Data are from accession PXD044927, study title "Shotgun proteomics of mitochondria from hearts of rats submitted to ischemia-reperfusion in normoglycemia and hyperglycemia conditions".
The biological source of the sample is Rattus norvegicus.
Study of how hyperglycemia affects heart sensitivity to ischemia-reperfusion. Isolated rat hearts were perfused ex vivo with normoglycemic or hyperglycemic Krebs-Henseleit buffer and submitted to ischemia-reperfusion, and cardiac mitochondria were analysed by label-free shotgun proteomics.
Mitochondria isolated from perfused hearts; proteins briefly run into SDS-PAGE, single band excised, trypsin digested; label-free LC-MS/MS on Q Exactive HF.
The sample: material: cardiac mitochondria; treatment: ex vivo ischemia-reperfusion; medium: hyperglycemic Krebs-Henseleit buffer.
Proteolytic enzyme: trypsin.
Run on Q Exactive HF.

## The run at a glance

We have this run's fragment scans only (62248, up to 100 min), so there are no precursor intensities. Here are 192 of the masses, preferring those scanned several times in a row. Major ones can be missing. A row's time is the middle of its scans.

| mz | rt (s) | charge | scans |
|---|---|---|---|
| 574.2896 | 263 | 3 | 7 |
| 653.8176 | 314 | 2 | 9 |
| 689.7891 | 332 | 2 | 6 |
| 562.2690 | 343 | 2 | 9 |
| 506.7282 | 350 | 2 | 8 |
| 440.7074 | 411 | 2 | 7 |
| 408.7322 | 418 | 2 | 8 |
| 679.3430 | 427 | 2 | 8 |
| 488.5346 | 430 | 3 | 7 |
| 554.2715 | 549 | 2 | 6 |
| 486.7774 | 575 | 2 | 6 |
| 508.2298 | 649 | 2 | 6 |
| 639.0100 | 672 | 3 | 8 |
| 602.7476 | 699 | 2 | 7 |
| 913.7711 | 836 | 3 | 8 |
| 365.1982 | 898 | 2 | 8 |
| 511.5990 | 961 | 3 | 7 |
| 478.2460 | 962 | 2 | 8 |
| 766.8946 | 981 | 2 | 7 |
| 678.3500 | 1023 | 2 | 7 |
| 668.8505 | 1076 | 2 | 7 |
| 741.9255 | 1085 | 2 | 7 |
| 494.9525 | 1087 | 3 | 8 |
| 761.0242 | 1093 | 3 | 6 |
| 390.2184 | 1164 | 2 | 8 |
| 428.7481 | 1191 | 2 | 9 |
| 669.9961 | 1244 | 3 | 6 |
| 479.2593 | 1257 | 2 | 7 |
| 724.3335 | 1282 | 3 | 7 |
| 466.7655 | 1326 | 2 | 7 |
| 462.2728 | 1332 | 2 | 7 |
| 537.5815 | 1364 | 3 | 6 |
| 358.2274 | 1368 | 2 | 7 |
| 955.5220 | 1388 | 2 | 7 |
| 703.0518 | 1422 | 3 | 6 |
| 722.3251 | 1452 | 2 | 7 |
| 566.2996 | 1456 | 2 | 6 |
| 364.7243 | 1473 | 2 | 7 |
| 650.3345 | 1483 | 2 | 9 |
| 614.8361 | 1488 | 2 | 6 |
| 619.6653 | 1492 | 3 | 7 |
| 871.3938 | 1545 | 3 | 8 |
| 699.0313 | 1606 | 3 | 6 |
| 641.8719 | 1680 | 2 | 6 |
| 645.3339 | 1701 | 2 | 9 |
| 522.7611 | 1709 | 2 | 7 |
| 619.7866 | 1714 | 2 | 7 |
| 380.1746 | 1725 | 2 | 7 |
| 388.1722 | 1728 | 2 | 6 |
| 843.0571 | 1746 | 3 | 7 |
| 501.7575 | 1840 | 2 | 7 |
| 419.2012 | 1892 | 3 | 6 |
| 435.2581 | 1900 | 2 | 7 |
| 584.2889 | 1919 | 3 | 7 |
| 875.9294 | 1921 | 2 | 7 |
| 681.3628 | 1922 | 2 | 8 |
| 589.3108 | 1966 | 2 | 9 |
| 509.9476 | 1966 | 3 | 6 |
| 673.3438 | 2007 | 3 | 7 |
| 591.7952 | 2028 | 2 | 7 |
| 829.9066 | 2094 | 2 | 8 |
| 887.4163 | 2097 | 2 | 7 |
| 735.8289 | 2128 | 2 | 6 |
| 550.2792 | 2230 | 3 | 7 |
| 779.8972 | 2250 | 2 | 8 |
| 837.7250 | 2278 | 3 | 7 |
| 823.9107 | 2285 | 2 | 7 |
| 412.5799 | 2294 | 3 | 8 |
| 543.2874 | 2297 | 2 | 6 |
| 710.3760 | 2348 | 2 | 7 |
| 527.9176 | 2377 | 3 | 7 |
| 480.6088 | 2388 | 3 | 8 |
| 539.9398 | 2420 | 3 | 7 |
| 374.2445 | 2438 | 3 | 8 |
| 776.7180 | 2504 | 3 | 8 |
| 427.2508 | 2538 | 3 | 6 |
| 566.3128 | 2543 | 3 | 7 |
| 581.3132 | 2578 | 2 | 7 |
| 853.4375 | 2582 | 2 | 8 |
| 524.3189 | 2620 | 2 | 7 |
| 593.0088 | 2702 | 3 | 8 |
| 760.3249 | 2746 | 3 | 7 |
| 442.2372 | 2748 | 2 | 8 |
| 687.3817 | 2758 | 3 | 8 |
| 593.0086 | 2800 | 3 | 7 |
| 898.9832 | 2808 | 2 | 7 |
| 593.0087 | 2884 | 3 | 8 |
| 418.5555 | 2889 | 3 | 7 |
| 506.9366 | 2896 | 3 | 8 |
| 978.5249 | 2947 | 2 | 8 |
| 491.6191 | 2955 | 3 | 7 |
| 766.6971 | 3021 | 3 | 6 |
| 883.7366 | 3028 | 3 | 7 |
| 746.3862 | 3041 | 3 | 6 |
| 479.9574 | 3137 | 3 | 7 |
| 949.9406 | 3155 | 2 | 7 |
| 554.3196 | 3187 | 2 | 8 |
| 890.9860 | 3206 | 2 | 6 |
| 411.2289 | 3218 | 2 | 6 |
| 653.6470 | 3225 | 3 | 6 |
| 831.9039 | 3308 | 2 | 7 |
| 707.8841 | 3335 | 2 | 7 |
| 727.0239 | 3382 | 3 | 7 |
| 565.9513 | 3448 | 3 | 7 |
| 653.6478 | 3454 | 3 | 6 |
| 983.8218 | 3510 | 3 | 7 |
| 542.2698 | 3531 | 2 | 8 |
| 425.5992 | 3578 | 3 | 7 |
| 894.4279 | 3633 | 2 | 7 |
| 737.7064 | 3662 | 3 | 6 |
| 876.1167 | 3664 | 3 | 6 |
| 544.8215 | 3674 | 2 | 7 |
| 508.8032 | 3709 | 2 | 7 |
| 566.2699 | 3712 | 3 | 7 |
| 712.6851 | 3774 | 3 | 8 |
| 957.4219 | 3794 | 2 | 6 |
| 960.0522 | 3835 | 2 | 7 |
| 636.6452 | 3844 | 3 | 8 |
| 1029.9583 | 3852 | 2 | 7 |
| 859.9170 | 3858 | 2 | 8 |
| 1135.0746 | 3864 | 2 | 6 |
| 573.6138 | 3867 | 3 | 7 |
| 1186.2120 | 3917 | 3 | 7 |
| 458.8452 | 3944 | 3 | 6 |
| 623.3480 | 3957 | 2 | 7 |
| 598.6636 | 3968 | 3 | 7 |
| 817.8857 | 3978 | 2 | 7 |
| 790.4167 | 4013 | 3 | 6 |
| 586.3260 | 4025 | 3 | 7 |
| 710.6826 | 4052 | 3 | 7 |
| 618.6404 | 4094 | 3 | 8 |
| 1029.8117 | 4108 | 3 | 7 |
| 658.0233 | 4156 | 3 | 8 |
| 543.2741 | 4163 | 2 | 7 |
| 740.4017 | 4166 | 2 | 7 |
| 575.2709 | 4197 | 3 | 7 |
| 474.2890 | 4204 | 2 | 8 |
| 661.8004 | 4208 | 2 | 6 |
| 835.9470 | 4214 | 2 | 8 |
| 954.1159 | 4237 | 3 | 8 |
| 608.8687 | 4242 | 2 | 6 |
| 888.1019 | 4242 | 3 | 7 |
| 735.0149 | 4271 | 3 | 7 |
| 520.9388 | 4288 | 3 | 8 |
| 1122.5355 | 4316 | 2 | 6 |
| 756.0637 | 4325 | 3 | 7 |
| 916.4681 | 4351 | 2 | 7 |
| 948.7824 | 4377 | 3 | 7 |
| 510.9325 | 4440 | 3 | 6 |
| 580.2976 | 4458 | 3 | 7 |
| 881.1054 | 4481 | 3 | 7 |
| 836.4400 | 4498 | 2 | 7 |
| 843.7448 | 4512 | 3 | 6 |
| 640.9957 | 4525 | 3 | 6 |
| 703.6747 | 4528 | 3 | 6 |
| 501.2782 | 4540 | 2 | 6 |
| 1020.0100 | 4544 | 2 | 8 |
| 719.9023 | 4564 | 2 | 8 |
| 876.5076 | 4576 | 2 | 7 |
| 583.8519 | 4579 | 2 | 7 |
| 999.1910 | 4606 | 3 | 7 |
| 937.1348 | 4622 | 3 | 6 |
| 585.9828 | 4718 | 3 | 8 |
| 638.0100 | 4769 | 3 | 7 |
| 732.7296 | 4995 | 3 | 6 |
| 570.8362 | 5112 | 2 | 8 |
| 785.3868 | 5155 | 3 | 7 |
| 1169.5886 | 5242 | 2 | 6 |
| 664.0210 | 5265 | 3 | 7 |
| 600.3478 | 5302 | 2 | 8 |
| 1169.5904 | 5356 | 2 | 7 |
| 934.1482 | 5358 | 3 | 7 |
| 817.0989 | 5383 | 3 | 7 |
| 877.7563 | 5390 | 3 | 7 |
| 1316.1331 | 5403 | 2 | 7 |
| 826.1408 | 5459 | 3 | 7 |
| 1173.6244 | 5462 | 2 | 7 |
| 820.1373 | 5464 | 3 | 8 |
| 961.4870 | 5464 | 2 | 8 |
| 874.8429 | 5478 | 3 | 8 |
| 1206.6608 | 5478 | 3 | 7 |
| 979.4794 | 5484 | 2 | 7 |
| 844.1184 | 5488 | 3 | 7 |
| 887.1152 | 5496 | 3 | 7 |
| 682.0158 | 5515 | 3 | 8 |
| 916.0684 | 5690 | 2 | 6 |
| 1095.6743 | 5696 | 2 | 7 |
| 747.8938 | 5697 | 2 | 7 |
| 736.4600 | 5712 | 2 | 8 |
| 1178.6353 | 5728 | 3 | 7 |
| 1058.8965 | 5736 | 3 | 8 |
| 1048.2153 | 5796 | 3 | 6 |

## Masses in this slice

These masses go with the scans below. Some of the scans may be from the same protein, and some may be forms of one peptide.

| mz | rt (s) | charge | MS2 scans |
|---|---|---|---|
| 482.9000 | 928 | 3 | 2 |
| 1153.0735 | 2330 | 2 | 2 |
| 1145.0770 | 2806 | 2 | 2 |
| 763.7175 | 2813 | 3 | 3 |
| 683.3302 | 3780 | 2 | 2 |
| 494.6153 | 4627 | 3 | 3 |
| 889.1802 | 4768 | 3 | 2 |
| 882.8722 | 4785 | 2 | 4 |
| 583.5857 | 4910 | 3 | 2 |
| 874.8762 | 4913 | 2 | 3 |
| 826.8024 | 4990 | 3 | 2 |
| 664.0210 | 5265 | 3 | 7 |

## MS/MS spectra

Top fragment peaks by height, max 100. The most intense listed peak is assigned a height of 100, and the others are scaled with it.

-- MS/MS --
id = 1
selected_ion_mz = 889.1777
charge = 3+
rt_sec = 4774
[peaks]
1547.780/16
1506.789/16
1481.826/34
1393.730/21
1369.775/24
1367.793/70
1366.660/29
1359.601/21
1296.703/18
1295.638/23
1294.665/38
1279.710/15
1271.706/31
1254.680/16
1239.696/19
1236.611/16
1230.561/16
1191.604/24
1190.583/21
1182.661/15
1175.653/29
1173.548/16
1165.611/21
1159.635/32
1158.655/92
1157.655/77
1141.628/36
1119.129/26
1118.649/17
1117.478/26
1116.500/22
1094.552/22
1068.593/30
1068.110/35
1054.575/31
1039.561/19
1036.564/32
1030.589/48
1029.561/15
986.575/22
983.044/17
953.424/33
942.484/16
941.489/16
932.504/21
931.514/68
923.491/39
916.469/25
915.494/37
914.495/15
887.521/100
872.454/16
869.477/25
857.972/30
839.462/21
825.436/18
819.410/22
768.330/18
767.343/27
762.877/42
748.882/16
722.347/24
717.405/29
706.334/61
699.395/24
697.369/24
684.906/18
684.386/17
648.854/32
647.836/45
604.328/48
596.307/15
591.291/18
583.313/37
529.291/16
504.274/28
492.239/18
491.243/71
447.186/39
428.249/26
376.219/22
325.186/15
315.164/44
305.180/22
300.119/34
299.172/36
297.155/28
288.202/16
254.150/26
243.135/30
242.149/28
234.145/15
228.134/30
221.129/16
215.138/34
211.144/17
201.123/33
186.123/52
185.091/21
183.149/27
Candidate sequences:
1. GKELTGLGNALKNPLGNVGLLIGEASK selected as M+2	0.99
Protein: Very long-chain specific acyl-CoA dehydrogenase, mitochondrial (Acadvl, P45953)
Fragment annotation: 186.123: b2, 228.134: GLG internal, 234.145: y2, 297.155: b3-H2O, 299.172: NAL internal, 305.180: y3, 315.164: b3, 325.186: NPL internal, 428.249: b4, 491.243: y5, 529.291: b5, 604.328: y6, 648.854: b13++, 684.386: y14++, 699.395: b7, 717.405: y7, 839.462: b17++, 887.521: y9, 923.491: b10-H2O, 941.489: b10, 983.044: y20++, 986.575: y10, 1030.589: b21++, 1036.564: b11-H2O, 1054.575: b11, 1068.110: y22++, 1118.649: y23++, 1157.655: y12, 1158.655: y12 isotope, 1182.661: b12, 1239.696: y25++, 1279.710: b13-NH3, 1296.703: b13, 1367.793: y14, 1481.826: y15

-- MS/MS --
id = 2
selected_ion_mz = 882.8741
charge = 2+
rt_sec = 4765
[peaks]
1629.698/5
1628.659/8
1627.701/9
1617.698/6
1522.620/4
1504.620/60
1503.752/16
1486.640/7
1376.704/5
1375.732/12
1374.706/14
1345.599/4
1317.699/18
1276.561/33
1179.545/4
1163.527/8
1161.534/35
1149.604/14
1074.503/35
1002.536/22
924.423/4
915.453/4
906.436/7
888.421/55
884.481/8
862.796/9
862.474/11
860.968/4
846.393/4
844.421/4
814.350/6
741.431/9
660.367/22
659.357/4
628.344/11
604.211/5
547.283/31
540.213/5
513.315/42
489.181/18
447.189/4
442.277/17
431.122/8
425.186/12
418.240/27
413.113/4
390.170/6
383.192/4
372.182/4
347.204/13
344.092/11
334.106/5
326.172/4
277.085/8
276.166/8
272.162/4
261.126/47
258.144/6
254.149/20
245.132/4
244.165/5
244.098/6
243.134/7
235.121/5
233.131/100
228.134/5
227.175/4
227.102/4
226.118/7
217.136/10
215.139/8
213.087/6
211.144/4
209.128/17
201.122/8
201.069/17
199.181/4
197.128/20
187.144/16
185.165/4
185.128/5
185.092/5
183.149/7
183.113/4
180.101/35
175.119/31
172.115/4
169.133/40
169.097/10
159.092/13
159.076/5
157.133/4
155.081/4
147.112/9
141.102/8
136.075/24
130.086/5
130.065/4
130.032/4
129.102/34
Candidate sequences:
1. M[Oxidation]LC[Nethylmaleimide]DSWC[Nethylmaleimide]IEAATR	0.99
Protein: Very long-chain specific acyl-CoA dehydrogenase, mitochondrial (Acadvl, P45953)
Fragment annotation: 159.092: immonium W, 175.119: y1, 197.128: b2-CH4SO, 215.139: IE-CO internal, 233.131: a2, 243.134: IE internal, 261.126: b2, 276.166: y2, 344.092: C[Nethylmaleimide]D internal, 347.204: y3, 413.113: C[Nethylmaleimide]DS-H2O internal, 418.240: y4, 425.186: b3-CH4SO, 431.122: C[Nethylmaleimide]DS internal, 489.181: b3, 540.213: b4-CH4SO, 547.283: y5, 604.211: b4, 660.367: y6, 888.421: y7, 1074.503: y8, 1161.534: y9, 1276.561: y10, 1504.620: y11, 1617.698: y12

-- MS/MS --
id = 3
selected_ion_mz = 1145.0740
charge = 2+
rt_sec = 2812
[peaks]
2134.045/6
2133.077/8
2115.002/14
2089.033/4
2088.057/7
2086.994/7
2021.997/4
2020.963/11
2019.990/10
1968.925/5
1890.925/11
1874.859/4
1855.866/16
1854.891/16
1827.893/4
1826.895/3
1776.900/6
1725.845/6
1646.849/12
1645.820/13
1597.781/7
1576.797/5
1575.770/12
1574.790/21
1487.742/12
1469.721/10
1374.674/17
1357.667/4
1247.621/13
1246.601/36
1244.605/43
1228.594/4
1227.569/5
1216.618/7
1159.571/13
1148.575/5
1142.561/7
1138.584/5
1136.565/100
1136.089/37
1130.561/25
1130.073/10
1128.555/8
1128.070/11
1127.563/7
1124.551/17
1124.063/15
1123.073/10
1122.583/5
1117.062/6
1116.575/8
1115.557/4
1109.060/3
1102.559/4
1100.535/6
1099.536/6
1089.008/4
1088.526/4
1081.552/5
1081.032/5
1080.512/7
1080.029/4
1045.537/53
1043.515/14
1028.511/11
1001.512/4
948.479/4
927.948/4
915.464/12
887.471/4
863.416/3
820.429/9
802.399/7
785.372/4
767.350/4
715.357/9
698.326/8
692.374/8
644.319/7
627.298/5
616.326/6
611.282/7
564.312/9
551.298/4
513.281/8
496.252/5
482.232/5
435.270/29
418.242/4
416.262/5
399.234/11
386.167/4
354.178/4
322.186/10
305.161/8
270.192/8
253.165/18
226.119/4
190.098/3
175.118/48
Candidate sequences:
1. IRENMASLQSNPQQQELFR	0.99
Protein: Very long-chain specific acyl-CoA dehydrogenase, mitochondrial (Acadvl, P45953)
Fragment annotation: 175.118: y1, 226.119: PQ internal, 253.165: b2-NH3, 270.192: b2, 305.161: y2-NH3, 322.186: y2, 354.178: PQQ internal, 386.167: QQE internal, 399.234: b3, 418.242: y3-NH3, 435.270: y3, 482.232: PQQQ internal, 496.252: b4-NH3, 513.281: b4, 564.312: y4, 611.282: PQQQE internal, 616.326: a5, 627.298: b5-NH3, 644.319: b5, 692.374: y5, 698.326: b6-NH3, 715.357: b6, 785.372: b7-NH3, 802.399: b7, 820.429: y6, 863.416: b15++, 887.471: a8, 915.464: b8, 927.948: b16++, 948.479: y7, 1028.511: y8-NH3, 1043.515: b9, 1045.537: y8, 1080.029: y18-NH3++, 1088.526: y18++, 1102.559: a10, 1130.561: b10, 1136.089: prec-H2O++, 1136.565: prec-NH3++, 1142.561: y9-NH3, 1159.571: y9, 1227.569: b11-NH3, 1228.594: y10-H2O, 1244.605: b11, 1246.601: y10, 1357.667: y11-NH3, 1374.674: y11, 1469.721: b13, 1487.742: y12, 1574.790: y13, 1597.781: b14, 1645.820: y14, 1725.845: b15, 1776.900: y15, 1854.891: b16, 1890.925: y16, 2019.990: y17, 2115.002: b18

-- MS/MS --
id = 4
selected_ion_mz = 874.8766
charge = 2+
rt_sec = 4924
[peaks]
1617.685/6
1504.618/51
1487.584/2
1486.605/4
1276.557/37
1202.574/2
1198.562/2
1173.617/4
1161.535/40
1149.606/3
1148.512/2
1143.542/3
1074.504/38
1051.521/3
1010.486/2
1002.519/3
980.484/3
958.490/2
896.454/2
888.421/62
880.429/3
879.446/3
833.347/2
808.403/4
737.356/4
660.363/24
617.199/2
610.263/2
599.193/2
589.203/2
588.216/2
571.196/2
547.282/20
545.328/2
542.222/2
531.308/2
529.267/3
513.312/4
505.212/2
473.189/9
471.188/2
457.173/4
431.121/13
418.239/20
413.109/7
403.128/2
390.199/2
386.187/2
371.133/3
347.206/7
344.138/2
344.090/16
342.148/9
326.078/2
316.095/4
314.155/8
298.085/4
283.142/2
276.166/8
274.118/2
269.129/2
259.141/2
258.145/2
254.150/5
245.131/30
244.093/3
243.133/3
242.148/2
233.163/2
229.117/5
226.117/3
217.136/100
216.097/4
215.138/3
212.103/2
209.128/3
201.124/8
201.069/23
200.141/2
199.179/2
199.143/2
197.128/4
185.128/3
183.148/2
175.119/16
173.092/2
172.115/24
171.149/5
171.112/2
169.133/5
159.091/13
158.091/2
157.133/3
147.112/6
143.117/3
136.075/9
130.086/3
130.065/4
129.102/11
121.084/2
Against scan 2, this peptide measures about 15.99 Da lighter. Shared peaks include that scan's y5, y6, y7, y8, y9, y10, y11 and y12. Shifted by that mass: that scan's b2 to 245.131, b3 to 473.189, b4 to 588.216.
Candidate sequences:
1. MLC[Nethylmaleimide]DSWC[Nethylmaleimide]IEAATR	0.99
Protein: Very long-chain specific acyl-CoA dehydrogenase, mitochondrial (Acadvl, P45953)
Fragment annotation: 158.091: y1-NH3, 159.091: immonium W, 173.092: AT internal, 175.119: y1, 215.138: IE-CO internal, 217.136: a2, 243.133: IE internal, 245.131: b2, 259.141: y2-NH3, 274.118: SW internal, 276.166: y2, 314.155: LC[Nethylmaleimide]-CO internal, 316.095: C[Nethylmaleimide]D-CO internal, 342.148: LC[Nethylmaleimide] internal, 344.090: C[Nethylmaleimide]D internal, 347.206: y3, 413.109: C[Nethylmaleimide]DS-H2O internal, 418.239: y4, 431.121: C[Nethylmaleimide]DS internal, 457.173: LC[Nethylmaleimide]D internal, 471.188: C[Nethylmaleimide]IE internal, 473.189: b3, 529.267: y5-H2O, 547.282: y5, 588.216: b4, 617.199: C[Nethylmaleimide]DSW internal, 660.363: y6, 888.421: y7, 1074.504: y8, 1161.535: y9, 1276.557: y10, 1486.605: y11-H2O, 1487.584: y11-NH3, 1504.618: y11, 1617.685: y12

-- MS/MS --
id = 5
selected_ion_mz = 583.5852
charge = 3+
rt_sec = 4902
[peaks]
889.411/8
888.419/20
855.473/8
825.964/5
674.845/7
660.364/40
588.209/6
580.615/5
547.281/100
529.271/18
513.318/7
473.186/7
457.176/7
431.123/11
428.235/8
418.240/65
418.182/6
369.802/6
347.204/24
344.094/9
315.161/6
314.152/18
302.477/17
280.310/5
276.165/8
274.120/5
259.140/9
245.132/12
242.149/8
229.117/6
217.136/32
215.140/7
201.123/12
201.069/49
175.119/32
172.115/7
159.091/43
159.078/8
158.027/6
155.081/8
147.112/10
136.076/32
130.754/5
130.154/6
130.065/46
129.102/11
Same neutral mass as scan 4, in a different charge state and at about the same time. Recurring here: that scan's b4, y1, y2, y3, y4, y5, y6 and y7.
Candidate sequences:
1. MLC[Nethylmaleimide]DSWC[Nethylmaleimide]IEAATR	0.99
Protein: Very long-chain specific acyl-CoA dehydrogenase, mitochondrial (Acadvl, P45953)
Fragment annotation: 159.091: immonium W, 175.119: y1, 217.136: a2, 245.132: b2, 259.140: y2-NH3, 276.165: y2, 347.204: y3, 418.240: y4, 431.123: C[Nethylmaleimide]DS internal, 457.176: LC[Nethylmaleimide]D internal, 473.186: b3, 529.271: y5-H2O, 547.281: y5, 588.209: b4, 660.364: y6, 888.419: y7

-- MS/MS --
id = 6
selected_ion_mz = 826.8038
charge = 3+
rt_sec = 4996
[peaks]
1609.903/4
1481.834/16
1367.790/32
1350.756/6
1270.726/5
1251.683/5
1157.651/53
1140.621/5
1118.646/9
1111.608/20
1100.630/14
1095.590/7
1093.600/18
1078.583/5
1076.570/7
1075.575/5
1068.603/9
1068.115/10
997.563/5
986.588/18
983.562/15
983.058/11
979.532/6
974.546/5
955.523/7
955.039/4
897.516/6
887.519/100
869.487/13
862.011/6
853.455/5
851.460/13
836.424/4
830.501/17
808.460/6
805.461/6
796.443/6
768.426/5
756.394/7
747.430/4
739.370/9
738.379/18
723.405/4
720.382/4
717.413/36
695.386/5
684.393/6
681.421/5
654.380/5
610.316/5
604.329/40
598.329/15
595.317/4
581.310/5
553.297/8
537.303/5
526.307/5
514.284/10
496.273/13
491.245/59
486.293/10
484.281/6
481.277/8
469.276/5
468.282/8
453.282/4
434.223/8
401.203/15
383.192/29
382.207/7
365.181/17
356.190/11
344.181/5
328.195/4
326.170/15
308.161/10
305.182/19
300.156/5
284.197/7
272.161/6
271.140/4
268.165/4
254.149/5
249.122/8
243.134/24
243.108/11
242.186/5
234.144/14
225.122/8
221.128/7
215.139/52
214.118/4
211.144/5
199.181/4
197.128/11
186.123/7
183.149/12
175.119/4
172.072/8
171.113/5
Candidate sequences:
1. ELTGLGNALKNPLGNVGLLIGEASK	0.99
Protein: Very long-chain specific acyl-CoA dehydrogenase, mitochondrial (Acadvl, P45953)
Fragment annotation: 171.113: GL internal, 172.072: GN internal, 183.149: PL-CO internal, 186.123: NV-CO internal, 211.144: PL internal, 214.118: NV internal, 215.139: a2, 225.122: b2-H2O, 234.144: y2, 242.186: LK internal, 243.108: GNA internal, 243.134: b2, 254.149: LTG-H2O internal, 268.165: PLG internal, 271.140: GNV internal, 272.161: LTG internal, 284.197: GLL internal, 300.156: IGE internal, 305.182: y3, 326.170: b3-H2O, 344.181: b3, 356.190: LGNA internal, 382.207: NPLG internal, 383.192: b4-H2O, 401.203: b4, 434.223: y4, 453.282: LKNP internal, 481.277: PLGNV internal, 486.293: a5, 491.245: y5, 496.273: b5-H2O, 514.284: b5, 553.297: b6-H2O, 604.329: y6, 684.393: y14++, 717.413: y7, 738.379: b8-H2O, 739.370: b8-NH3, 756.394: b8, 796.443: b16++, 805.461: y16++, 830.501: y8, 851.460: b9-H2O, 862.011: y17++, 887.519: y9, 897.516: y18++, 974.546: y20-NH3++, 983.058: y20++, 983.562: y20++ isotope, 986.588: y10, 997.563: b10, 1068.115: y22++, 1093.600: b11-H2O, 1100.630: y11, 1111.608: b11, 1118.646: y23++, 1140.621: y12-NH3, 1157.651: y12, 1270.726: y13, 1350.756: y14-NH3, 1367.790: y14, 1481.834: y15

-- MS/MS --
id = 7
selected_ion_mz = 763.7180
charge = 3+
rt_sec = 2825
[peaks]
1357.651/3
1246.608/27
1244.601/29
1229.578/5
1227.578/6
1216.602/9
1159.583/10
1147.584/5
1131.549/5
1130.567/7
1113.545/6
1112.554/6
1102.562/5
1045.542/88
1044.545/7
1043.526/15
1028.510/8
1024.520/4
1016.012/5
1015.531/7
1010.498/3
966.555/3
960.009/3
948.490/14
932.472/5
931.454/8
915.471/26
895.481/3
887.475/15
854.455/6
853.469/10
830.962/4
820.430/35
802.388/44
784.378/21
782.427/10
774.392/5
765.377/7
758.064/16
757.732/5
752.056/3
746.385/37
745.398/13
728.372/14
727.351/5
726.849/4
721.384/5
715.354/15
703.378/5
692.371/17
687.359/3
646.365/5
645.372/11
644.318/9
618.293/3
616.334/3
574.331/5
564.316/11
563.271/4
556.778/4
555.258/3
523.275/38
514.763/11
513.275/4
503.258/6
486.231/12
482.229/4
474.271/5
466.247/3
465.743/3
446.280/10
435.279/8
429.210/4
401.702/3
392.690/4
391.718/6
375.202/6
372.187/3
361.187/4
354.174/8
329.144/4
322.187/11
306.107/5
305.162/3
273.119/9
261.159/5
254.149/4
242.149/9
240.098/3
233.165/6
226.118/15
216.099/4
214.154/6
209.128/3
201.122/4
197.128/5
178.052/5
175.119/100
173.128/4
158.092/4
The same neutral mass as scan 3, in a different charge state and at about the same time. Recurring here: that scan's y2, y4, y5, y6, y7, y8, y9 and y10.
Candidate sequences:
1. IRENMASLQSNPQQQELFR	0.99
Protein: Very long-chain specific acyl-CoA dehydrogenase, mitochondrial (Acadvl, P45953)
Fragment annotation: 158.092: y1-NH3, 173.128: SL-CO internal, 175.119: y1, 201.122: SL internal, 214.154: LQ-CO internal, 216.099: QS internal, 226.118: PQ internal, 233.165: LF-CO internal, 242.149: LQ internal, 261.159: LF internal, 305.162: y2-NH3, 322.187: y2, 354.174: PQQ internal, 392.690: b7-H2O++, 465.743: y7-H2O++, 466.247: y7-H2O++ isotope, 513.275: b4, 514.763: y8-NH3++, 523.275: y8++, 556.778: b10-H2O++, 564.316: y4, 644.318: b5, 687.359: a6, 692.371: y5, 715.354: b6, 726.849: b13-NH3++, 727.351: b13-NH3++ isotope, 774.392: a7, 784.378: b7-H2O, 802.388: b7, 820.430: y6, 887.475: a8, 915.471: b8, 931.454: y7-NH3, 948.490: y7, 1015.531: a9, 1028.510: y8-NH3, 1043.526: b9, 1045.542: y8, 1102.562: a10, 1112.554: b10-H2O, 1130.567: b10, 1159.583: y9, 1216.602: a11, 1227.578: b11-NH3, 1244.601: b11, 1246.608: y10, 1357.651: y11-NH3

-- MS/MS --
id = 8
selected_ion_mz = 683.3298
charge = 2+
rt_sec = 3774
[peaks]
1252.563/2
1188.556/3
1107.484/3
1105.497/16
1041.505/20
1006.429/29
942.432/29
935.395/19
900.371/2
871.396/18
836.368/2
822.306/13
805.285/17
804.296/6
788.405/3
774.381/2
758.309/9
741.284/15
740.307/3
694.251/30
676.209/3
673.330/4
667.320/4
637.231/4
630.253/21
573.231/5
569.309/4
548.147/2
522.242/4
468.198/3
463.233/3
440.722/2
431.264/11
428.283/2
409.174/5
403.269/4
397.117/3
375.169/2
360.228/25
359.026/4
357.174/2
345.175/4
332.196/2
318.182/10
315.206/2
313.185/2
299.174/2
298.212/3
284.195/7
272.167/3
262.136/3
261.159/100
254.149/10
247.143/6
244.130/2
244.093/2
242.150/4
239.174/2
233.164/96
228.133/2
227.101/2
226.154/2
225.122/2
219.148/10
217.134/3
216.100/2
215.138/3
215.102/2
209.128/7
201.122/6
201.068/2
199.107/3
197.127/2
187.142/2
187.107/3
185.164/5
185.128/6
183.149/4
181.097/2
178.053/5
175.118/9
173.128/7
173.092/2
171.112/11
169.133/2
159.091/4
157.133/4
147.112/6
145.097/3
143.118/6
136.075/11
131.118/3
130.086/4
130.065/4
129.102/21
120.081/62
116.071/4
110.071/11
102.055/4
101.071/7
Candidate sequences:
1. LFVALQGC[Nethylmaleimide]M[Oxidation]DK	0.99
Protein: Very long-chain specific acyl-CoA dehydrogenase, mitochondrial (Acadvl, P45953)
Fragment annotation: 101.071: immonium Q, 120.081: immonium F, 129.102: y1-H2O, 130.086: y1-NH3, 143.118: VA-CO internal, 147.112: y1, 157.133: AL-CO internal, 171.112: VA internal, 185.128: AL internal, 219.148: FV-CO internal, 233.164: a2, 242.150: LQ internal, 244.130: y2-H2O, 247.143: FV internal, 261.159: b2, 262.136: y2, 284.195: VAL internal, 313.185: ALQ internal, 318.182: FVA internal, 345.175: y3-CH4SO, 360.228: b3, 403.269: a4, 409.174: y3, 431.264: b4, 468.198: y7++, 548.147: GC[Nethylmaleimide]M[Oxidation]D internal, 573.231: y4-CH4SO, 630.253: y5-CH4SO, 637.231: y4, 694.251: y5, 758.309: y6-CH4SO, 804.296: y6-H2O, 805.285: y6-NH3, 822.306: y6, 871.396: y7-CH4SO, 935.395: y7, 942.432: y8-CH4SO, 1006.429: y8, 1041.505: y9-CH4SO, 1105.497: y9, 1252.563: y10

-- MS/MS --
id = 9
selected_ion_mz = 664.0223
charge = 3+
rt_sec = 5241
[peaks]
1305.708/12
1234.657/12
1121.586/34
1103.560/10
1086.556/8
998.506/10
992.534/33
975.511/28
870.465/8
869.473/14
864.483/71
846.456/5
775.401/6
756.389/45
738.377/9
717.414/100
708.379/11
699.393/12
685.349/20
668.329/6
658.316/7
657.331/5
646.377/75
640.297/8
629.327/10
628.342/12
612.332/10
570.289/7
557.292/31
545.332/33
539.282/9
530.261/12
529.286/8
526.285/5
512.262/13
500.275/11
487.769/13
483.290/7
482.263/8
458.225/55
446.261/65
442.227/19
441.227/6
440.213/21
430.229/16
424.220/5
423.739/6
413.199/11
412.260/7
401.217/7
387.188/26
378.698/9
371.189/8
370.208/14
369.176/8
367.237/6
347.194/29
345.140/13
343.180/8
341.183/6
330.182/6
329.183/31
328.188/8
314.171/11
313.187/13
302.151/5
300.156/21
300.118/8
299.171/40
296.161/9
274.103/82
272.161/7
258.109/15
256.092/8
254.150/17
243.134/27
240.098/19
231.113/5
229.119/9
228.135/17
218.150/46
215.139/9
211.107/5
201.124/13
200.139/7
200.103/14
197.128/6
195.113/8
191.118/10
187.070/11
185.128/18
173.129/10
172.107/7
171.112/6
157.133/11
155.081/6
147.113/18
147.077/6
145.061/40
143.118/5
Candidate sequences:
1. SGELAVQALEQFATVVEAK	0.99
Protein: Very long-chain specific acyl-CoA dehydrogenase, mitochondrial (Acadvl, P45953)
Fragment annotation: 143.118: AV-CO internal, 145.061: b2, 147.113: y1, 157.133: LA-CO internal, 171.112: AV internal, 172.107: QA-CO internal, 185.128: LA internal, 187.070: GE internal, 200.103: QA internal, 200.139: y2-H2O, 201.124: y2-NH3, 211.107: VE-H2O internal, 215.139: EL-CO internal, 218.150: y2, 228.135: VQ internal, 229.119: VE internal, 240.098: EQ-H2O internal, 243.134: EL internal, 254.150: ATV-H2O internal, 256.092: b3-H2O, 258.109: EQ internal, 272.161: ATV internal, 274.103: b3, 296.161: ELA-H2O internal, 299.171: AVQ internal, 300.156: GEL internal, 313.187: QAL internal, 314.171: ELA internal, 328.188: VVE internal, 329.183: y3-H2O, 347.194: y3, 369.176: b4-H2O, 370.208: AVQA internal, 387.188: b4, 423.739: y8-H2O++, 430.229: a5, 440.213: b5-H2O, 442.227: QALE internal, 446.261: y4, 458.225: b5, 487.769: y9-H2O++, 539.282: b6-H2O, 545.332: y5, 557.292: b6, 646.377: y6, 668.329: b7-NH3, 685.349: b7, 708.379: y13-H2O++, 717.414: y7, 738.377: b8-H2O, 756.389: b8, 864.483: y8, 869.473: b9, 975.511: y9-NH3, 992.534: y9, 998.506: b10, 1121.586: y10, 1234.657: y11, 1305.708: y12

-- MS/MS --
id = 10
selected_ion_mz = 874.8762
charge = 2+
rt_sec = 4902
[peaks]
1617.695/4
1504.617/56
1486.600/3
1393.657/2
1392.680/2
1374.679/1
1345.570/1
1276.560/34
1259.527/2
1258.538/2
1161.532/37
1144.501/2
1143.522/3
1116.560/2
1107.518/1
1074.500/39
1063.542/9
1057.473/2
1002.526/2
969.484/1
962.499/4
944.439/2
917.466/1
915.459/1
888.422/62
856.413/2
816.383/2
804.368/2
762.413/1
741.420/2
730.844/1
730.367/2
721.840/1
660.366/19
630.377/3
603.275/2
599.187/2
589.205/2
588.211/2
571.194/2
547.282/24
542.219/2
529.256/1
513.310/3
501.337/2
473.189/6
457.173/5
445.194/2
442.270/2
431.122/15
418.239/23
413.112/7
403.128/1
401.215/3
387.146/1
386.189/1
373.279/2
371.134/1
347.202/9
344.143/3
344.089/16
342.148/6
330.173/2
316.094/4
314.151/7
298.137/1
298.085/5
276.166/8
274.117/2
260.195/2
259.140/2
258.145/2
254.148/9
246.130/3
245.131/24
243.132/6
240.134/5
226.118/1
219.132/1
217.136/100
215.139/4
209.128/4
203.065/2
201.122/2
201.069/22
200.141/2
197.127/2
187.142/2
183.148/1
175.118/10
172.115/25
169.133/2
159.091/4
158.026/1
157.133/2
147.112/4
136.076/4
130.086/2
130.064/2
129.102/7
Same precursor as scan 4 and at about the same time. Shared peaks include that scan's y5, y6, y7, y8, y9, y10, y11 and y12.
Candidate sequences:
1. MLC[Nethylmaleimide]DSWC[Nethylmaleimide]IEAATR	0.99
Protein: Very long-chain specific acyl-CoA dehydrogenase, mitochondrial (Acadvl, P45953)
Fragment annotation: 159.091: immonium W, 175.118: y1, 203.065: DS internal, 215.139: IE-CO internal, 217.136: a2, 243.132: IE internal, 245.131: b2, 259.140: y2-NH3, 274.117: SW internal, 276.166: y2, 314.151: LC[Nethylmaleimide]-CO internal, 316.094: C[Nethylmaleimide]D-CO internal, 330.173: y3-NH3, 342.148: LC[Nethylmaleimide] internal, 344.089: C[Nethylmaleimide]D internal, 347.202: y3, 401.215: y4-NH3, 413.112: C[Nethylmaleimide]DS-H2O internal, 418.239: y4, 431.122: C[Nethylmaleimide]DS internal, 445.194: a3, 457.173: LC[Nethylmaleimide]D internal, 473.189: b3, 547.282: y5, 588.211: b4, 660.366: y6, 888.422: y7, 1057.473: y8-NH3, 1074.500: y8, 1143.522: y9-H2O, 1144.501: y9-NH3, 1161.532: y9, 1258.538: y10-H2O, 1259.527: y10-NH3, 1276.560: y10, 1486.600: y11-H2O, 1504.617: y11, 1617.695: y12

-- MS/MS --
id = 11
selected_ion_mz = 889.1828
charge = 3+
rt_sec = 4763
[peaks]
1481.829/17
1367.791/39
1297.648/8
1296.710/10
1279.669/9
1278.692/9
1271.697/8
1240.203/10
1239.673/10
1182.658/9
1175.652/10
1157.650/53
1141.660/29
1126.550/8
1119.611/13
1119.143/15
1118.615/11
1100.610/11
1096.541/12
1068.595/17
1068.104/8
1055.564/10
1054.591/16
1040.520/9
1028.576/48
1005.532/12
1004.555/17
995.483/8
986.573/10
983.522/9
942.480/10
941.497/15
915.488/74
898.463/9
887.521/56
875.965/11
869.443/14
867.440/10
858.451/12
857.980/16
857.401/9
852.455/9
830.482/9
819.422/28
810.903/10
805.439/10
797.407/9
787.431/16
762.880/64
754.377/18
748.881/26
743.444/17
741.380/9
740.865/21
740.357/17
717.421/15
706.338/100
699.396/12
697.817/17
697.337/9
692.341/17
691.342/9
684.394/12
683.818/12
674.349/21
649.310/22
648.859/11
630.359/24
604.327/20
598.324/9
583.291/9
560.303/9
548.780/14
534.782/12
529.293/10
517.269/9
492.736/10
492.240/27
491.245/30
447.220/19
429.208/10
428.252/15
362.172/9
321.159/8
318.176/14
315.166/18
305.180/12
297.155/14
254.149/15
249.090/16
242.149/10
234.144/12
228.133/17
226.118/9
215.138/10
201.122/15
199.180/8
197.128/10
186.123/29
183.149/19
Candidate sequences:
1. GKELTGLGNALKNPLGNVGLLIGEASK selected as M+2	0.99
Protein: Very long-chain specific acyl-CoA dehydrogenase, mitochondrial (Acadvl, P45953)
Fragment annotation: 186.123: b2, 228.133: GLG internal, 234.144: y2, 297.155: b3-H2O, 305.180: y3, 315.166: b3, 428.252: b4, 491.245: y5, 529.293: b5, 604.327: y6, 648.859: b13++, 684.394: y14++, 699.396: b7, 717.421: y7, 830.482: y8, 852.455: b9-H2O, 887.521: y9, 941.497: b10, 986.573: y10, 1054.591: b11, 1068.104: y22++, 1100.610: y11, 1118.615: y23++, 1157.650: y12, 1182.658: b12, 1239.673: y25++, 1278.692: b13-H2O, 1279.669: b13-NH3, 1296.710: b13, 1367.791: y14, 1481.829: y15

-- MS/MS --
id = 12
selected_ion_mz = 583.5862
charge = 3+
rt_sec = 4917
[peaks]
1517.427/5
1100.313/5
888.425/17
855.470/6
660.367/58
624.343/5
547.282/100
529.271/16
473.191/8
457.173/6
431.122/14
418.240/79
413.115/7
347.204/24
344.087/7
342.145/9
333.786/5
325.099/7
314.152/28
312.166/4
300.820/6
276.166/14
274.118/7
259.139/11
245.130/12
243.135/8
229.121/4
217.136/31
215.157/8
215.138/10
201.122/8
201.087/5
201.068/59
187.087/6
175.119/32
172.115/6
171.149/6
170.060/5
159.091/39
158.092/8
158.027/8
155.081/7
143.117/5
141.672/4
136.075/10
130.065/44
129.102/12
The same neutral mass as scan 10, in a different charge state and at about the same time. Shared peaks include that scan's b3, y1, y2, y3, y4, y5, y6 and y7.
Candidate sequences:
1. MLC[Nethylmaleimide]DSWC[Nethylmaleimide]IEAATR	0.99
Protein: Very long-chain specific acyl-CoA dehydrogenase, mitochondrial (Acadvl, P45953)
Fragment annotation: 158.092: y1-NH3, 159.091: immonium W, 175.119: y1, 201.087: EA internal, 215.138: IE-CO internal, 217.136: a2, 243.135: IE internal, 245.130: b2, 259.139: y2-NH3, 274.118: SW internal, 276.166: y2, 314.152: LC[Nethylmaleimide]-CO internal, 342.145: LC[Nethylmaleimide] internal, 347.204: y3, 413.115: C[Nethylmaleimide]DS-H2O internal, 418.240: y4, 431.122: C[Nethylmaleimide]DS internal, 457.173: LC[Nethylmaleimide]D internal, 473.191: b3, 529.271: y5-H2O, 547.282: y5, 660.367: y6, 888.425: y7

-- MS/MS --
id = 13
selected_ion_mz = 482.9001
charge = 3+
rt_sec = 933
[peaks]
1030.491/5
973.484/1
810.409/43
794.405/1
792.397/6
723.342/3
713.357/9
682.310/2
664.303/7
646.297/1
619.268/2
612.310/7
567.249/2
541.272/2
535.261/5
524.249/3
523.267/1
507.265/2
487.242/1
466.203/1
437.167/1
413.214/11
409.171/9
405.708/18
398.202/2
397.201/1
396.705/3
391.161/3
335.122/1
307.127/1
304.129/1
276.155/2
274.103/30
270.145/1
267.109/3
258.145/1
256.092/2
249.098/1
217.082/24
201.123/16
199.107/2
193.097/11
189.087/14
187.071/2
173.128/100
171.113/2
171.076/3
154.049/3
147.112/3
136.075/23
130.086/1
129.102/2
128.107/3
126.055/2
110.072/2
Candidate sequences:
1. SLSEGYPTAQHEK	0.99
Protein: Very long-chain specific acyl-CoA dehydrogenase, mitochondrial (Acadvl, P45953)
Fragment annotation: 110.072: immonium H, 129.102: y1-H2O, 130.086: y1-NH3, 136.075: immonium Y, 147.112: y1, 171.113: PT-CO internal, 173.128: a2, 187.071: EG internal, 189.087: SE-CO internal, 199.107: PT internal, 201.123: b2, 217.082: SE internal, 249.098: HE-H2O internal, 256.092: SEG-H2O internal, 258.145: y2-H2O, 267.109: HE internal, 270.145: b3-H2O, 274.103: SEG internal, 276.155: y2, 396.705: y7-H2O++, 398.202: PTAQ internal, 405.708: y7++, 413.214: y3, 437.167: SEGY internal, 466.203: AQHE internal, 487.242: y8++, 523.267: y4-H2O, 524.249: y4-NH3, 535.261: PTAQH internal, 541.272: y4, 612.310: y5, 619.268: b6-H2O, 664.303: PTAQHE internal, 713.357: y6, 792.397: y7-H2O, 810.409: y7, 1030.491: y9

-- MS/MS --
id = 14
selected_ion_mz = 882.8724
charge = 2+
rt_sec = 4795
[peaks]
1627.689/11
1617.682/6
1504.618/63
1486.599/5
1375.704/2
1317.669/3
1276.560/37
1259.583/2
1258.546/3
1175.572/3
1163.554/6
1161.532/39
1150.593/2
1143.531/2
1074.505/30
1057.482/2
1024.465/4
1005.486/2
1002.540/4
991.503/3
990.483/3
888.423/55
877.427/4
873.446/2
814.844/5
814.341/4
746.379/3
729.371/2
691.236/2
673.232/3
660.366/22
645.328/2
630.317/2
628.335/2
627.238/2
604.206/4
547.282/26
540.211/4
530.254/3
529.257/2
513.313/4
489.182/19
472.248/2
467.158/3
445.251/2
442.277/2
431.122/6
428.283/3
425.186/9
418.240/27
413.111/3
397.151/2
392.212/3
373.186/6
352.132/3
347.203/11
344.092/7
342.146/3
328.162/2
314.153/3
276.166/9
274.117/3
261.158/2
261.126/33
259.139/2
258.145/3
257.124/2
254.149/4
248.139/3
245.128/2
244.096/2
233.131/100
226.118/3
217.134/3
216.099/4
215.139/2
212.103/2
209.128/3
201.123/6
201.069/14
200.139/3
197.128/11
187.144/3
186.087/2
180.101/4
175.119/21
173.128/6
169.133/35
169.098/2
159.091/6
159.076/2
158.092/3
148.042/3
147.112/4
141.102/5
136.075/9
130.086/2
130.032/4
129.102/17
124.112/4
The same precursor as scan 2. The peaks in common include that scan's y4, y5, y6, y7, y8, y9, y10 and y11.
Candidate sequences:
1. M[Oxidation]LC[Nethylmaleimide]DSWC[Nethylmaleimide]IEAATR	0.99
Protein: Very long-chain specific acyl-CoA dehydrogenase, mitochondrial (Acadvl, P45953)
Fragment annotation: 158.092: y1-NH3, 159.091: immonium W, 175.119: y1, 197.128: b2-CH4SO, 233.131: a2, 259.139: y2-NH3, 261.126: b2, 274.117: SW internal, 276.166: y2, 314.153: LC[Nethylmaleimide]-CO internal, 342.146: LC[Nethylmaleimide] internal, 344.092: C[Nethylmaleimide]D internal, 347.203: y3, 413.111: C[Nethylmaleimide]DS-H2O internal, 418.240: y4, 425.186: b3-CH4SO, 431.122: C[Nethylmaleimide]DS internal, 489.182: b3, 530.254: y5-NH3, 540.211: b4-CH4SO, 547.282: y5, 604.206: b4, 627.238: b5-CH4SO, 660.366: y6, 673.232: b5-H2O, 691.236: b5, 888.423: y7, 1057.482: y8-NH3, 1074.505: y8, 1143.531: y9-H2O, 1161.532: y9, 1258.546: y10-H2O, 1276.560: y10, 1486.599: y11-H2O, 1504.618: y11

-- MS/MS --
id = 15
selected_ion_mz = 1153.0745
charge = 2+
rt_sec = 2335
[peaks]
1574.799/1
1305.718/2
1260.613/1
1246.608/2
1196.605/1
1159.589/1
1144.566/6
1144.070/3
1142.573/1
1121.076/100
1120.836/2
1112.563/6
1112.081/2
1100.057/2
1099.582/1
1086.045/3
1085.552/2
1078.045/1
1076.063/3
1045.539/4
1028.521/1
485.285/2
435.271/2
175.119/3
Compared with scan 3, the neutral mass is about 16.00 Da heavier. The peaks in common include scan 3's y1, y3, y8, y9, y10 and y13. Shifted by that mass: that scan's b11 to 1260.613.
Candidate sequences:
1. IRENM[Oxidation]ASLQSNPQQQELFR	0.90
Protein: Very long-chain specific acyl-CoA dehydrogenase, mitochondrial (Acadvl, P45953)
Fragment annotation: 175.119: y1, 435.271: y3, 1028.521: y8-NH3, 1045.539: y8, 1121.076: prec-CH4SO++, 1142.573: y9-NH3, 1144.070: prec-H2O++, 1144.566: prec-NH3++, 1159.589: y9, 1196.605: b11-CH4SO, 1246.608: y10, 1260.613: b11, 1574.799: y13

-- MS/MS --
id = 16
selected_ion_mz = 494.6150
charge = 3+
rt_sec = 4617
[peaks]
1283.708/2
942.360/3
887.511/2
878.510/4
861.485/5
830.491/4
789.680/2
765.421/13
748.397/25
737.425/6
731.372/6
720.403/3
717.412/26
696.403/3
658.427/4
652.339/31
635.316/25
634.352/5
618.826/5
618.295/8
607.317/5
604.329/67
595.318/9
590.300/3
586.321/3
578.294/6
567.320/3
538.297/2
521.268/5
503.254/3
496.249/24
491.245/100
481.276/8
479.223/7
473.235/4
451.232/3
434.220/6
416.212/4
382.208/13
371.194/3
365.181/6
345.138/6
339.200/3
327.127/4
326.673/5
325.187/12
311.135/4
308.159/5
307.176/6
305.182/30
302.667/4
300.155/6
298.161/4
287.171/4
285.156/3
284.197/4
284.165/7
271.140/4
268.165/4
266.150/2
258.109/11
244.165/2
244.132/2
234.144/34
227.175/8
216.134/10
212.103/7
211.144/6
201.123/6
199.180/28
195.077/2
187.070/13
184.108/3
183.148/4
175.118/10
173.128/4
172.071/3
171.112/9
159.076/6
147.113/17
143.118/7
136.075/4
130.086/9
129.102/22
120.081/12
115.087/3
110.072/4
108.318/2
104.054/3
Compared with scan 6, the neutral mass is about 996.57 Da lighter. Shared peaks include that scan's y2, y3, y4, y5, y6, y7, y8 and y9.
Candidate sequences:
1. NPLGNVGLLIGEASK	0.99
Protein: Very long-chain specific acyl-CoA dehydrogenase, mitochondrial (Acadvl, P45953)
Fragment annotation: 129.102: y1-H2O, 130.086: y1-NH3, 143.118: LG-CO internal, 147.113: y1, 159.076: AS internal, 171.112: LG internal, 172.071: GN internal, 183.148: PL-CO internal, 184.108: a2, 187.070: GE internal, 195.077: b2-NH3, 199.180: LL-CO internal, 211.144: PL internal, 212.103: b2, 216.134: y2-H2O, 227.175: LL internal, 234.144: y2, 258.109: GEA internal, 268.165: PLG internal, 271.140: GNV internal, 284.197: GLL internal, 285.156: LGN internal, 287.171: y3-H2O, 300.155: IGE internal, 302.667: y6++, 305.182: y3, 307.176: b3-H2O, 308.159: b3-NH3, 325.187: b3, 345.138: GEAS internal, 365.181: b4-NH3, 371.194: IGEA internal, 382.208: b4, 416.212: y4-H2O, 434.220: y4, 473.235: y5-H2O, 479.223: b5-NH3, 481.276: PLGNV internal, 491.245: y5, 496.249: b5, 538.297: PLGNVG internal, 567.320: a6, 578.294: b6-NH3, 586.321: y6-H2O, 595.318: b6, 604.329: y6, 635.316: b7-NH3, 652.339: b7, 717.412: y7, 737.425: a8, 748.397: b8-NH3, 765.421: b8, 830.491: y8, 861.485: b9-NH3, 878.510: b9, 887.511: y9

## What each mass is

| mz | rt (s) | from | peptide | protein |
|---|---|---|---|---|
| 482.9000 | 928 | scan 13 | SLSEGYPTAQHEK | Acadvl |
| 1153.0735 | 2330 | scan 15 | IRENM[Oxidation]ASLQSNPQQQELFR | Acadvl |
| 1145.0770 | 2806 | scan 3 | IRENMASLQSNPQQQELFR | Acadvl |
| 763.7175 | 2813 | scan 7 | IRENMASLQSNPQQQELFR | Acadvl |
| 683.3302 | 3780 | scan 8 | LFVALQGC[Nethylmaleimide]M[Oxidation]DK | Acadvl |
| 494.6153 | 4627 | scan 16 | NPLGNVGLLIGEASK | Acadvl |
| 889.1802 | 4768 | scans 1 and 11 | GKELTGLGNALKNPLGNVGLLIGEASK selected as M+2 | Acadvl |
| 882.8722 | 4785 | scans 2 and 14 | M[Oxidation]LC[Nethylmaleimide]DSWC[Nethylmaleimide]IEAATR | Acadvl |
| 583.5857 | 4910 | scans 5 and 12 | MLC[Nethylmaleimide]DSWC[Nethylmaleimide]IEAATR | Acadvl |
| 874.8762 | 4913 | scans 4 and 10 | MLC[Nethylmaleimide]DSWC[Nethylmaleimide]IEAATR | Acadvl |
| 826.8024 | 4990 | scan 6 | ELTGLGNALKNPLGNVGLLIGEASK | Acadvl |
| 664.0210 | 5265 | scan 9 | SGELAVQALEQFATVVEAK | Acadvl |

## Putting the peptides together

- Scans 1, 2, 3, 4, 5, 6, 7, 8, 9, 10, 11, 12, 13, 14, 15 and 16: 8 peptides of Very long-chain specific acyl-CoA dehydrogenase, mitochondrial (Acadvl, P45953). These scans cover residues 470-507, 532-550 and 588-632 of its 655 residues.